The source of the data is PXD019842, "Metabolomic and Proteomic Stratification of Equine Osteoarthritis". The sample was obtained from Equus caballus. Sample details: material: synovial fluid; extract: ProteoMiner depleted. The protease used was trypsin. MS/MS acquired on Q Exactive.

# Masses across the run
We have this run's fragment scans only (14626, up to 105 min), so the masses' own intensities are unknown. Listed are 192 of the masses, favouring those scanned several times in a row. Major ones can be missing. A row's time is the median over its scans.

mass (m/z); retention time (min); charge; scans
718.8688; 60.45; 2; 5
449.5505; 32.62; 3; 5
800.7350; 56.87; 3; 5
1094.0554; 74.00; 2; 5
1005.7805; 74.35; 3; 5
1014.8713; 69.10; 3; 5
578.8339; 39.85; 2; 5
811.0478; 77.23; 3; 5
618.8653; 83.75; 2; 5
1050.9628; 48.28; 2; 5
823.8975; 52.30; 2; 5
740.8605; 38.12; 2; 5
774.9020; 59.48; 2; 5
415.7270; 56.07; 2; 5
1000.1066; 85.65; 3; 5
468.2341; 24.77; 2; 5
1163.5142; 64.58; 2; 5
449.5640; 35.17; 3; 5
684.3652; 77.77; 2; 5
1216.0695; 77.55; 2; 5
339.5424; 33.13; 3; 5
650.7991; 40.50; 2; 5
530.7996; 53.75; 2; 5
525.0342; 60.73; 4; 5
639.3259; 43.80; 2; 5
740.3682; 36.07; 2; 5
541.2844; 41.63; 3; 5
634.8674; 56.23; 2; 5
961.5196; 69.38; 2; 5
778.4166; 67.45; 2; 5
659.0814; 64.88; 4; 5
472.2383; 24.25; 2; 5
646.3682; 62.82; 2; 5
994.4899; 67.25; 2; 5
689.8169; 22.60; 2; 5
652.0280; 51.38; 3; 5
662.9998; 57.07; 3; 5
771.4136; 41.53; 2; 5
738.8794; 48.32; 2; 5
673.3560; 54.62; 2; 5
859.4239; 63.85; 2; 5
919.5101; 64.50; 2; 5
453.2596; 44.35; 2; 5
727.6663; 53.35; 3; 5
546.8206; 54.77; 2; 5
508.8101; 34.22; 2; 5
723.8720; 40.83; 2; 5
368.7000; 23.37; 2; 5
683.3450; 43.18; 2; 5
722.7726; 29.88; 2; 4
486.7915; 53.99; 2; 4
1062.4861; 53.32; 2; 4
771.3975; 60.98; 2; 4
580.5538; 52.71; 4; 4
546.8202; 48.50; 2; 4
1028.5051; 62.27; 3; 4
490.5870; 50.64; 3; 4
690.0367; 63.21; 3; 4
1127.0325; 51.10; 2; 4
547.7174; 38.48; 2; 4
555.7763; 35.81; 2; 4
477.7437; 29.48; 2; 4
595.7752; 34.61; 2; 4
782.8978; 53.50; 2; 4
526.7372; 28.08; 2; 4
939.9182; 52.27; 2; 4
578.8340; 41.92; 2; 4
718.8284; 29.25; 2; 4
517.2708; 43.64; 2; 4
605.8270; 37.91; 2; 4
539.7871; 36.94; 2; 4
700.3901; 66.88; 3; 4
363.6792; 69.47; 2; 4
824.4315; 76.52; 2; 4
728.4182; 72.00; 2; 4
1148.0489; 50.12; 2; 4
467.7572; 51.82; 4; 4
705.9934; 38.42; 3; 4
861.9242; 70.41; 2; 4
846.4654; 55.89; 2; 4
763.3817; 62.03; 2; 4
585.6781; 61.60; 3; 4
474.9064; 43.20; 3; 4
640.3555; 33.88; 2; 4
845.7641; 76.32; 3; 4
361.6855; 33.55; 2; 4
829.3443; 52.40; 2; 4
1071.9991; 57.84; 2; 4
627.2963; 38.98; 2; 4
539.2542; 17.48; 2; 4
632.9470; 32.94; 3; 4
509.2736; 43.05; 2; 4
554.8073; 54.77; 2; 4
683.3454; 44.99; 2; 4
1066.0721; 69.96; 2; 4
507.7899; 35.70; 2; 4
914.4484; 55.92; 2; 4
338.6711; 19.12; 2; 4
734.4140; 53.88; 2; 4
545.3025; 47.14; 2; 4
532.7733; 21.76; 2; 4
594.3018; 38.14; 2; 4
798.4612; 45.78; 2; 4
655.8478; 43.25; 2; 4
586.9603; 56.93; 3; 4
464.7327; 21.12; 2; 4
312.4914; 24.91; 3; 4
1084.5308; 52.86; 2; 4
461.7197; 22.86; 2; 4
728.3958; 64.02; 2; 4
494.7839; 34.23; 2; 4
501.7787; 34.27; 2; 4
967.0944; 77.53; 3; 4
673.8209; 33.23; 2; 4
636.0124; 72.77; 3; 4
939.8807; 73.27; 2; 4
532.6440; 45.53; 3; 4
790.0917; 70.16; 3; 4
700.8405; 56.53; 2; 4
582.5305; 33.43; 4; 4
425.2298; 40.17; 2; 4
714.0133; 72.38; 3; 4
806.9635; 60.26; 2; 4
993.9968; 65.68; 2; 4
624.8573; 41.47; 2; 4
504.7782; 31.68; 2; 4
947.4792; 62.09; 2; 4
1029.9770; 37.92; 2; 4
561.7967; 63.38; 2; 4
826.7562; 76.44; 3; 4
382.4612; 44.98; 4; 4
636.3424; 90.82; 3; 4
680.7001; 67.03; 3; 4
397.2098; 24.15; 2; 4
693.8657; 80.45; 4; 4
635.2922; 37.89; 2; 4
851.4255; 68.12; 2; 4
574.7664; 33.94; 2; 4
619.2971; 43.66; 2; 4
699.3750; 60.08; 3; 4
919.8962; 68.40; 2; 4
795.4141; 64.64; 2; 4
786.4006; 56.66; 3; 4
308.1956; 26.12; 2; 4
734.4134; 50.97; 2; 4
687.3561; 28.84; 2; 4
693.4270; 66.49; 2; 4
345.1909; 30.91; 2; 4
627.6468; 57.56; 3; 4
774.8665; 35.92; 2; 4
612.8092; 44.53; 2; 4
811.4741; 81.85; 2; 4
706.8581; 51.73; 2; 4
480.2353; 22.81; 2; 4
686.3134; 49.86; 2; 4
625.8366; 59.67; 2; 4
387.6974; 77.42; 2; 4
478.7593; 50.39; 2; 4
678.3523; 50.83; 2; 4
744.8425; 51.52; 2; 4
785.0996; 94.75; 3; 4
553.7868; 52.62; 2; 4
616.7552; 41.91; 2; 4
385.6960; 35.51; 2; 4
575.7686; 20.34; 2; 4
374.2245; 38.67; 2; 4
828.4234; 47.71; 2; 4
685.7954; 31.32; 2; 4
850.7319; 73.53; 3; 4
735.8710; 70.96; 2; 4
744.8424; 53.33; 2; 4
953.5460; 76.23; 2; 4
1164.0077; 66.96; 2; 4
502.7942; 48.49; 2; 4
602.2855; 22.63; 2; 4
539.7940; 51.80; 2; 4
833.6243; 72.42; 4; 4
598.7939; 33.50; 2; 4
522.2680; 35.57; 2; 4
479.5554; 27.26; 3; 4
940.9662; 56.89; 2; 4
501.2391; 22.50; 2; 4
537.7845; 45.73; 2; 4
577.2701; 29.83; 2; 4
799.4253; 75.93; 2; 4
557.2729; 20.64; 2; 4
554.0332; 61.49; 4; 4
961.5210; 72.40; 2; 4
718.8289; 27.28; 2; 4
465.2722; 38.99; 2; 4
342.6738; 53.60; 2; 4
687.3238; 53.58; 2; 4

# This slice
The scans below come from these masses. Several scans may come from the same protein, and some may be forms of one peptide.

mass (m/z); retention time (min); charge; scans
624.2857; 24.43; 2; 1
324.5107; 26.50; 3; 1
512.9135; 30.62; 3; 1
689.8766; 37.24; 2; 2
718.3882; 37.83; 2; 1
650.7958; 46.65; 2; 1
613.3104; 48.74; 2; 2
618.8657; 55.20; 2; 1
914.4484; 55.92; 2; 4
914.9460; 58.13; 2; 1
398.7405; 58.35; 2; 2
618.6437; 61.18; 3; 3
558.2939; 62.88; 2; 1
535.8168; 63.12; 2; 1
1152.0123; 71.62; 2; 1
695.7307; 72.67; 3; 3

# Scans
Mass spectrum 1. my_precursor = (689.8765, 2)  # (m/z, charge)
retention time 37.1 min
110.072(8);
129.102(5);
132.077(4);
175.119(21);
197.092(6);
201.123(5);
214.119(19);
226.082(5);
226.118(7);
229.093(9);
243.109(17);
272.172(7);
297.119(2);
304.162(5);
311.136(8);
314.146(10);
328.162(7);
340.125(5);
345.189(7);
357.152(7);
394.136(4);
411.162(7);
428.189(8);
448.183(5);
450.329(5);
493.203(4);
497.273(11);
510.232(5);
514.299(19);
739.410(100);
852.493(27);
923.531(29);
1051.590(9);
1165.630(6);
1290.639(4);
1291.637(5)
Assignments: 175.119 (y1 +R), 304.162 (y2 +E), 514.299 (y4 +PI), 739.410 (y6 +PQ), 852.493 (y7 +L), 923.531 (y8 +A), 1051.590 (y9 +Q), 1165.630 (y10 +N), 214.119 (b2 +VN), 328.162 (b3 +N), 497.273 (y4-NH3), 197.092 (b2-NH3), 311.136 (b3-NH3), 510.232 (b5-NH3), 226.118 (internal PQ), 229.093 (internal NN), 243.109 (internal NQ), 314.146 (internal NQA), 357.152 (internal NNQ), 428.189 (internal NNQA)
Peptide candidates:
1. VNNQALPQPIER: 0.99
From: Immunoglobulin heavy constant mu (IGHM, A0A3Q2I9S7)

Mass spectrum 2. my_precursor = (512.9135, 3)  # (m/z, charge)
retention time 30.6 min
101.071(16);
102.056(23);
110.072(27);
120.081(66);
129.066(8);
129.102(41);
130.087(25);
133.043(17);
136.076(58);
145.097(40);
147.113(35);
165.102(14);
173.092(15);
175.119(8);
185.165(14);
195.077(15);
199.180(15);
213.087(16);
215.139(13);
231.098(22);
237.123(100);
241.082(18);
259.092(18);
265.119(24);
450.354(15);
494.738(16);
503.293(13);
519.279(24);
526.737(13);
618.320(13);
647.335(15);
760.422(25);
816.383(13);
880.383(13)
Assignments: 147.113 (y1 +K), 503.293 (y4 +AER), 618.320 (y5 +D), 880.383 (y7 +DM(ox)), 526.737 (y9 2+ +TA), 259.092 (b2 +EE), 129.102 (y1-H2O), 130.087 (y1-NH3), 816.383 (y7-CH4SO), 494.738 (y9-CH4SO 2+), 241.082 (b2-H2O), 102.056 (a1), 231.098 (a2)
Peptide candidates:
1. EEILTADM(ox)DAERK: 0.99
From: Complement factor I (CFI, A0A9L0RE17)

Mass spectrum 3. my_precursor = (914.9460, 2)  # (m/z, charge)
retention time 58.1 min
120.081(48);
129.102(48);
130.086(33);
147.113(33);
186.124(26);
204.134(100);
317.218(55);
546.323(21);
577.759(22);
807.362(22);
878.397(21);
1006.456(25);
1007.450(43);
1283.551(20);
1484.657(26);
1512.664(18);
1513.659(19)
Assignments: 147.113 (y1 +K), 204.134 (y2 +G), 317.218 (y3 +L), 546.323 (y6 +ASA), 807.362 (b7), 878.397 (b8 +A), 1007.450 (b9 +Q(deam)), 577.759 (b10 2+ +F), 1283.551 (b11 +E), 1512.664 (b14 +ASA), 129.102 (y1-H2O), 130.086 (y1-NH3), 186.124 (y2-H2O), 1484.657 (a14), 120.081 (imm(F)), 1513.659 (b14 isotope)
Peptide candidates:
1. DSGREYVAQ(deam)FEASALGK: 0.90
From: Apolipoprotein A-I (APOA1, A0A9L0RR06)

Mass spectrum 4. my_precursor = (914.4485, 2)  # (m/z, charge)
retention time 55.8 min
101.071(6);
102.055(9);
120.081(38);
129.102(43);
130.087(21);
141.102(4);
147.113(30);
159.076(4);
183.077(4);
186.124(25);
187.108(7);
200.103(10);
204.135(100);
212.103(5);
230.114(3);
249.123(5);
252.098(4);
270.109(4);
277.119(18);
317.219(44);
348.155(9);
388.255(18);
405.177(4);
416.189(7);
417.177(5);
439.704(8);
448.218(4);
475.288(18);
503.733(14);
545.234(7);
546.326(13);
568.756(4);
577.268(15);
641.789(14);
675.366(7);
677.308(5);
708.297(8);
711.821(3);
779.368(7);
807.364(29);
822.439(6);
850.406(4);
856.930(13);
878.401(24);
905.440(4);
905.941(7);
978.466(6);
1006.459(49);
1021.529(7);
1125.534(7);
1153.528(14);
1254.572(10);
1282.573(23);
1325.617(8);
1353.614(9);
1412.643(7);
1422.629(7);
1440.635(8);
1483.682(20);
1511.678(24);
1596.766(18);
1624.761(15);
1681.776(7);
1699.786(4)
Compared with scan 3, this peptide measures about 1.00 Da lighter. Recurring here: scan 3's b7, b8, y1, y2, y3 and y6. Shifted by that mass, divided by the ion's charge: that scan's b9 to 1006.459, b10 2+ to 577.268, b11 to 1282.573, b14 to 1511.678.
Assignments: 147.113 (y1 +K), 204.135 (y2 +G), 317.219 (y3 +L), 388.255 (y4 +A), 475.288 (y5 +S), 546.326 (y6 +A), 675.366 (y7 +E), 822.439 (y8 +F), 1021.529 (y10 +AQ), 856.930 (y16 2+), 416.189 (b4), 545.234 (b5 +E), 708.297 (b6 +Y), 807.364 (b7 +V), 878.401 (b8 +A), 439.704 (b8 2+), 1006.459 (b9 +Q), 503.733 (b9 2+), 1153.528 (b10 +F), 577.268 (b10 2+), 1282.573 (b11 +E), 641.789 (b11 2+), 1353.614 (b12 +A), 677.308 (b12 2+), 1440.635 (b13 +S), 1511.678 (b14 +A), 1624.761 (b15 +L), 1681.776 (b16 +G), 129.102 (y1-H2O), 130.087 (y1-NH3), 186.124 (y2-H2O), 187.108 (y2-NH3), 568.756 (b10-NH3 2+), 1422.629 (b13-H2O), 711.821 (b13-H2O 2+), 779.368 (a7), 850.406 (a8), 978.466 (a9), 1125.534 (a10), 1254.572 (a11), 1325.617 (a12), 1412.643 (a13), 1483.682 (a14), 1596.766 (a15), 905.440 (parent-H2O 2+), 905.941 (parent-NH3 2+), 159.076 (internal AS), 200.103 (internal AQ), 212.103 (internal ASA-H2O), 230.114 (internal ASA), 249.123 (internal FE-CO), 277.119 (internal FE), 348.155 (internal FEA), 405.177 (internal QFE), 101.071 (imm(Q)), 102.055 (imm(E)), 120.081 (imm(F))
Peptide candidates:
1. DSGREYVAQFEASALGK: 0.99
From: Apolipoprotein A-I (APOA1, A0A9L0RR06)

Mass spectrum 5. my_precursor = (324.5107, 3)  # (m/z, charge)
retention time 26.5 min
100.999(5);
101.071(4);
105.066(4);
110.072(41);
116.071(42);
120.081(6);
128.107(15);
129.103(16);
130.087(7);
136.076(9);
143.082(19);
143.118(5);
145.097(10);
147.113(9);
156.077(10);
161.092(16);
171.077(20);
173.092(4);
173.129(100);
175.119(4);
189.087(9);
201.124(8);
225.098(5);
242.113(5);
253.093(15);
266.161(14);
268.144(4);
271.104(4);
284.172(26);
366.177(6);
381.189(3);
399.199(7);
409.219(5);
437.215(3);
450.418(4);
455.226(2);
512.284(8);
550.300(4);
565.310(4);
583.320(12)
Assignments: 147.113 (y1 +K), 284.172 (y2 +H), 399.199 (y3 +D), 512.284 (y4 +L), 583.320 (y5 +A), 201.124 (b2 +SI), 129.103 (y1-H2O), 130.087 (y1-NH3), 266.161 (y2-H2O), 381.189 (y3-H2O), 565.310 (y5-H2O), 173.129 (a2), 145.097 (internal TA-CO), 161.092 (internal ST-CO), 171.077 (internal ST-H2O), 173.092 (internal TA), 189.087 (internal ST), 225.098 (internal DH-CO), 253.093 (internal DH), 366.177 (internal LDH), 437.215 (internal ALDH), 110.072 (imm(H))
Peptide candidates:
1. SISTALDHK: 0.99
From: Apolipoprotein B (APOB, A0A3Q2HRX3)

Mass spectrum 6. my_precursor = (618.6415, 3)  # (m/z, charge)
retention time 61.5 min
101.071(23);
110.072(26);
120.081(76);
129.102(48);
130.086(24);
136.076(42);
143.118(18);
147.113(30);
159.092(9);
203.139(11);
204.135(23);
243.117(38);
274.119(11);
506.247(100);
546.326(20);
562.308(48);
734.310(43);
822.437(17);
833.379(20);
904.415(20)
Assignments: 147.113 (y1 +K), 204.135 (y2 +G), 546.326 (y6), 822.437 (y8 +FE), 734.310 (b6), 833.379 (b7 +V), 904.415 (b8 +A), 129.102 (y1-H2O), 130.086 (y1-NH3), 101.071 (imm(Q)), 120.081 (imm(F)), 136.076 (imm(Y))
Peptide candidates:
1. (+26)-DSGREYVAQFEASALGK: 0.35
From: Apolipoprotein A-I (APOA1, A0A9L0RR06), if the peptide is right

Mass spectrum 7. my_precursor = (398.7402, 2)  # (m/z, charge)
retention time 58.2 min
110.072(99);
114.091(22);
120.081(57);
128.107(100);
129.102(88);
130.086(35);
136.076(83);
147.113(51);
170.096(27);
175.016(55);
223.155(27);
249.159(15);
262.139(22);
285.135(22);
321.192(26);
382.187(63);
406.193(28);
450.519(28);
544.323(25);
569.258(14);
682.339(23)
Assignments: nothing assigned
Peptide candidates: no confident match

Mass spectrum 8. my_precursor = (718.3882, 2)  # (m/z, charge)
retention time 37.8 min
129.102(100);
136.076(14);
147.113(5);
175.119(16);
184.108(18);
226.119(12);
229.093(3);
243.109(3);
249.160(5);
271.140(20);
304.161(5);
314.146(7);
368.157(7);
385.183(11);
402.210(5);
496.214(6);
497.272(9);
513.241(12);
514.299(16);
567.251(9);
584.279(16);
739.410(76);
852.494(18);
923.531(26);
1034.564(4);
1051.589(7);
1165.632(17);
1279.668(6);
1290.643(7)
Relative to scan 1, the neutral mass is about 57.02 Da heavier. Recurring here: that scan's y1, y2, y4, y6, y7, y8, y9 and y10. Moved by the same mass: that scan's b2 to 271.140, b3 to 385.183.
Assignments: 175.119 (y1 +R), 304.161 (y2 +E), 514.299 (y4 +PI), 739.410 (y6 +PQ), 852.494 (y7 +L), 923.531 (y8 +A), 1051.589 (y9 +Q), 1165.632 (y10 +N), 1279.668 (y11 +N), 271.140 (b2 +(cam)-VN), 385.183 (b3 +N), 513.241 (b4 +Q), 584.279 (b5 +A), 497.272 (y4-NH3), 1034.564 (y9-NH3), 368.157 (b3-NH3), 496.214 (b4-NH3), 567.251 (b5-NH3), 129.102 (a1), 226.119 (internal PQ), 229.093 (internal NN), 243.109 (internal NQ), 314.146 (internal NQA)
Peptide candidates:
1. (cam)-VNNQALPQPIER: 0.75
From: Immunoglobulin heavy constant mu (IGHM, A0A3Q2I9S7), if the peptide is right

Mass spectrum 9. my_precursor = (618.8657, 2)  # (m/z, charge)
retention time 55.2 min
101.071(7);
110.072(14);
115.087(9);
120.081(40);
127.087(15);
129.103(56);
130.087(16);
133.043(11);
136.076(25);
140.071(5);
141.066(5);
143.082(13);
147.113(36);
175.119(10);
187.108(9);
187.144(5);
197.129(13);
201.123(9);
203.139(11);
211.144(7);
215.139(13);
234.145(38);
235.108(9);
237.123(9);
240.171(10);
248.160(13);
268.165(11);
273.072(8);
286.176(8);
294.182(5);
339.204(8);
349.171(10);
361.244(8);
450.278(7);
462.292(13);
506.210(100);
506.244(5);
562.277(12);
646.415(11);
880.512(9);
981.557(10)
Assignments: 147.113 (y1 +K), 248.160 (y2 +T), 361.244 (y3 +L), 462.292 (y4 +T), 646.415 (y6 +AL), 880.512 (y8 +AY), 981.557 (y9 +T), 143.082 (b2 +AA), 129.103 (y1-H2O), 130.087 (y1-NH3), 339.204 (b4-H2O), 115.087 (a2), 268.165 (internal AIT-H2O), 286.176 (internal AIT), 136.076 (imm(Y))
Peptide candidates:
1. AAITAYALTLTK: 0.99
From: C4a anaphylatoxin (LOC100059239, A0A9L0R7H5)

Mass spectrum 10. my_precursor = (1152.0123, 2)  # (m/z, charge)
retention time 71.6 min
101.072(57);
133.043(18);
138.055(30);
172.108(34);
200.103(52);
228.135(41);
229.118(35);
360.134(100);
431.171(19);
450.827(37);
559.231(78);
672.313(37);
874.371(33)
Assignments: 200.103 (b2 +(cam)-AA), 360.134 (b3 +C(cam)), 431.171 (b4 +A), 559.231 (b5 +Q), 672.313 (b6 +L), 874.371 (b8 +SD), 228.135 (y2-H2O), 229.118 (y2-NH3), 101.072 (a1), 172.108 (a2), 133.043 (imm(C(cam)))
Peptide candidates:
1. (cam)-AAC(cam)AQLSDFLQEYGTQGC(cam)QV: 0.40
From: C4a anaphylatoxin (LOC100059239, A0A9L0R7H5), if the peptide is right

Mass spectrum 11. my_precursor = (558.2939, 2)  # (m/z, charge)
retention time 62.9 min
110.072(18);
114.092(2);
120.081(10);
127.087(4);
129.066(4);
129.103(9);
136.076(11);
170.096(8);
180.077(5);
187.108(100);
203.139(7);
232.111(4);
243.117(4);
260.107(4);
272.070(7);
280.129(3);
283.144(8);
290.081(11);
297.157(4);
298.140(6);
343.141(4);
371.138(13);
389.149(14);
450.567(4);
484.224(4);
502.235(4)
Assignments: 187.108 (y2 +PA), 290.081 (b2 +EC(cam)), 389.149 (b3 +V), 502.235 (b4 +L), 272.070 (b2-H2O), 371.138 (b3-H2O), 484.224 (b4-H2O), 232.111 (internal C(cam)V-CO), 260.107 (internal C(cam)V)
Peptide candidates:
1. EC(cam)VLLNSIPA: 0.80
From: Complement factor I (CFI, A0A9L0RE17), if the peptide is right

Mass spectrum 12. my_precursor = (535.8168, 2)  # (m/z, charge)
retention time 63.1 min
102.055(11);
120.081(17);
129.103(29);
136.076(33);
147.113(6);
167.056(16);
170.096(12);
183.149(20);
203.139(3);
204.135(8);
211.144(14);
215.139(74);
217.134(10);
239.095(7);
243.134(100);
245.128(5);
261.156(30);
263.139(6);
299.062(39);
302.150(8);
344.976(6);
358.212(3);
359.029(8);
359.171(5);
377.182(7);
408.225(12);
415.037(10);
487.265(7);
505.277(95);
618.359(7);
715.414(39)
Assignments: 147.113 (y1 +K), 204.135 (y2 +G), 261.156 (y3 +G), 408.225 (y4 +F), 505.277 (y5 +P), 618.359 (y6 +L), 715.414 (y7 +P), 358.212 (y7 2+), 243.134 (b2 +IE), 129.103 (y1-H2O), 215.139 (a2), 183.149 (internal IP-CO), 211.144 (internal IP), 217.134 (internal PF-CO), 245.128 (internal PF), 302.150 (internal PFG), 359.171 (internal PFGG), 102.055 (imm(E)), 120.081 (imm(F))
Peptide candidates:
1. IEIPLPFGGK: 0.99
From: Apolipoprotein B (APOB, A0A3Q2HRX3)

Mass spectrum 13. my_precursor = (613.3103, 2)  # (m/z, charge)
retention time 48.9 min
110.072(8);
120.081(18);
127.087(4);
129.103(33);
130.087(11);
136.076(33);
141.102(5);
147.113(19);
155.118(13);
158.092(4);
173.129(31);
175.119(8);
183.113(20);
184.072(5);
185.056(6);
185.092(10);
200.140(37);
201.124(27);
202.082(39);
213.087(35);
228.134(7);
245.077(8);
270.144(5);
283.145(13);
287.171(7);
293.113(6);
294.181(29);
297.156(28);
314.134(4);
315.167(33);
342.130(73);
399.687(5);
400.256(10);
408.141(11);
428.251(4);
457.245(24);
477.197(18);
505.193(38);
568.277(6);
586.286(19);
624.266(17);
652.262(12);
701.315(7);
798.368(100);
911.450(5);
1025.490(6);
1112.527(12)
Assignments: 147.113 (y1 +K), 294.181 (y2 +F), 457.245 (y3 +Y), 586.286 (y4 +E), 701.315 (y5 +D), 798.368 (y6 +P), 399.687 (y6 2+), 911.450 (y7 +I), 1025.490 (y8 +N), 1112.527 (y9 +S), 201.124 (b2 +IS), 315.167 (b3 +N), 428.251 (b4 +I), 129.103 (y1-H2O), 130.087 (y1-NH3), 568.277 (y4-H2O), 183.113 (b2-H2O), 297.156 (b3-H2O), 173.129 (a2), 287.171 (a3), 400.256 (a4), 184.072 (internal SN-H2O), 185.092 (internal PD-CO), 200.140 (internal NI-CO), 202.082 (internal SN), 213.087 (internal PD), 228.134 (internal NI), 245.077 (internal DE), 293.113 (internal EY), 342.130 (internal PDE), 408.141 (internal DEY), 505.193 (internal PDEY), 652.262 (internal PDEYF), 120.081 (imm(F)), 136.076 (imm(Y))
Peptide candidates:
1. ISNIPDEYFK: 0.99
From: Lumican (LUM, A0A9L0T021)

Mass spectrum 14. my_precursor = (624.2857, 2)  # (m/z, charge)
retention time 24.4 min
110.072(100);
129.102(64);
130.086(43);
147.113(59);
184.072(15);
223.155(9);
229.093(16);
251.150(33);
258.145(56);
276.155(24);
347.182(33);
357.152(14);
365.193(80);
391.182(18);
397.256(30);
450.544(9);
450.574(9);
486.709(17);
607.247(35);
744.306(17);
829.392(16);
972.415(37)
Assignments: 147.113 (y1 +K), 276.155 (y2 +E), 391.182 (y3 +D), 229.093 (b2 +NN), 357.152 (b3 +Q), 607.247 (b5 +ID(na)), 744.306 (b6 +H), 972.415 (b8 +ID), 486.709 (b8 2+), 129.102 (y1-H2O), 130.086 (y1-NH3), 258.145 (y2-H2O), 223.155 (internal HI-CO), 251.150 (internal HI), 110.072 (imm(H))
Peptide candidates:
1. NNQIDHIDEK with a sodium ion in place of a proton (+21.982 Da) (unlocalised): 0.90
From: Lumican (LUM, A0A9L0T021)

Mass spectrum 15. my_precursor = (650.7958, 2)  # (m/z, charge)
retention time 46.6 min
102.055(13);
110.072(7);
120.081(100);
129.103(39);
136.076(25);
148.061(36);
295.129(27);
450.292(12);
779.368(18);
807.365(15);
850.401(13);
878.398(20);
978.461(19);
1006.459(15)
Against scan 4, the neutral mass is about 527.31 Da lighter. The peaks in common include scan 4's b7, b8 and b9. Shifted by that mass: scan 4's y7 to 148.061 (y1 here), y8 to 295.129 (y2 here).
Assignments: 148.061 (y1 +E), 295.129 (y2 +F), 807.365 (b7), 878.398 (b8 +A), 1006.459 (b9 +Q), 779.368 (a7), 850.401 (a8), 978.461 (a9), 102.055 (imm(E)), 120.081 (imm(F)), 136.076 (imm(Y))
Peptide candidates:
1. DSGREYVAQFE: 0.90
From: Apolipoprotein A-I (APOA1, A0A9L0RR06)

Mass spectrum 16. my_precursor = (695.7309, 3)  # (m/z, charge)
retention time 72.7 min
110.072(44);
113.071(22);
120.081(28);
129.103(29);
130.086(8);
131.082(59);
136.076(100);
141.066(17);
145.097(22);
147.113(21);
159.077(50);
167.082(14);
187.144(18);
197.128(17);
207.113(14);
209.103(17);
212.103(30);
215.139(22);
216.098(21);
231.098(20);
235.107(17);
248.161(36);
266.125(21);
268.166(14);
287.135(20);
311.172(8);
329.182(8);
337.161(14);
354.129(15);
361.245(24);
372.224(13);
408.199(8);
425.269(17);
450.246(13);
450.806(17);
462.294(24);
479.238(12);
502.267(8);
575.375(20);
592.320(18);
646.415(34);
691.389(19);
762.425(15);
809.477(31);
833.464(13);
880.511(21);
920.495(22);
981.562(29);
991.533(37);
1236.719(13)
Against scan 9, the neutral mass is about 848.45 Da heavier. The peaks in common include scan 9's y1, y2, y3, y4, y6, y8 and y9. Moved by the same mass: scan 9's b2 to 991.533 (b12 here).
Assignments: 147.113 (y1 +K), 248.161 (y2 +T), 361.245 (y3 +L), 462.294 (y4 +T), 575.375 (y5 +L), 646.415 (y6 +A), 809.477 (y7 +Y), 880.511 (y8 +A), 981.562 (y9 +T), 1236.719 (y12 +AAI), 159.077 (b2 +AS), 287.135 (b4 +AG), 920.495 (b11), 991.533 (b12 +A), 129.103 (y1-H2O), 130.086 (y1-NH3), 141.066 (b2-H2O), 212.103 (b3-H2O), 131.082 (a2), 187.144 (internal IT-CO), 197.128 (internal IT-H2O), 207.113 (internal AY-CO), 209.103 (internal AH), 215.139 (internal IT), 216.098 (internal SAG), 235.107 (internal AY), 266.125 (internal GAH), 329.182 (internal SAGL), 337.161 (internal GAHA), 110.072 (imm(H)), 136.076 (imm(Y))
Peptide candidates:
1. ASAGLLGAHAAAITAYALTLTK: 0.99
From: C4a anaphylatoxin (LOC100059239, A0A9L0R7H5)

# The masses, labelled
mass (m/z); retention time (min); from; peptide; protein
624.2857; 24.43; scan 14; NNQIDHIDEK, carrying a sodium ion in place of a proton (+21.982 Da) at an undetermined site; LUM
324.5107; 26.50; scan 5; SISTALDHK; APOB
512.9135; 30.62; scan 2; EEILTADM(ox)DAERK; CFI
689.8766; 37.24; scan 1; VNNQALPQPIER; IGHM
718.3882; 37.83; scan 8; (cam)-VNNQALPQPIER (uncertain); IGHM, if the peptide is right
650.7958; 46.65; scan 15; DSGREYVAQFE; APOA1
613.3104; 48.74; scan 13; ISNIPDEYFK; LUM
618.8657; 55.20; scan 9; AAITAYALTLTK; C4a anaphylatoxin (A0A9L0R7H5)
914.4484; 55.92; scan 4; DSGREYVAQFEASALGK; APOA1
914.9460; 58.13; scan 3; DSGREYVAQ(deam)FEASALGK; APOA1
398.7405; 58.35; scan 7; unassigned; -
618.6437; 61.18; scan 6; (+26)-DSGREYVAQFEASALGK (only a guess); APOA1, if the peptide is right
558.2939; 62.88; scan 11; EC(cam)VLLNSIPA (uncertain); CFI, if the peptide is right
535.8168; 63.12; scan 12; IEIPLPFGGK; APOB
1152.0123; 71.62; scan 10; (cam)-AAC(cam)AQLSDFLQEYGTQGC(cam)QV (only a guess); C4a anaphylatoxin (A0A9L0R7H5), if the peptide is right
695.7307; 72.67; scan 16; ASAGLLGAHAAAITAYALTLTK; C4a anaphylatoxin (A0A9L0R7H5)

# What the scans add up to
- Scans 3, 4 and 15: 2 peptides of Apolipoprotein A-I (APOA1, A0A9L0RR06). These scans cover residues 47-63 of its 251 residues. Scan 6 may belong here too.
- Scans 5 and 12: 2 peptides of Apolipoprotein B (APOB, A0A3Q2HRX3). These scans cover residues 1291-1300 and 1953-1961 of its 4562 residues.
- Scans 9 and 16: 2 peptides of C4a anaphylatoxin (LOC100059239, A0A9L0R7H5). These scans cover residues 1183-1204 of its 1744 residues. Scan 10 may belong here too.
- Scans 13 and 14: 2 peptides of Lumican (LUM, A0A9L0T021). These scans cover residues 91-100 and 233-242 of its 354 residues.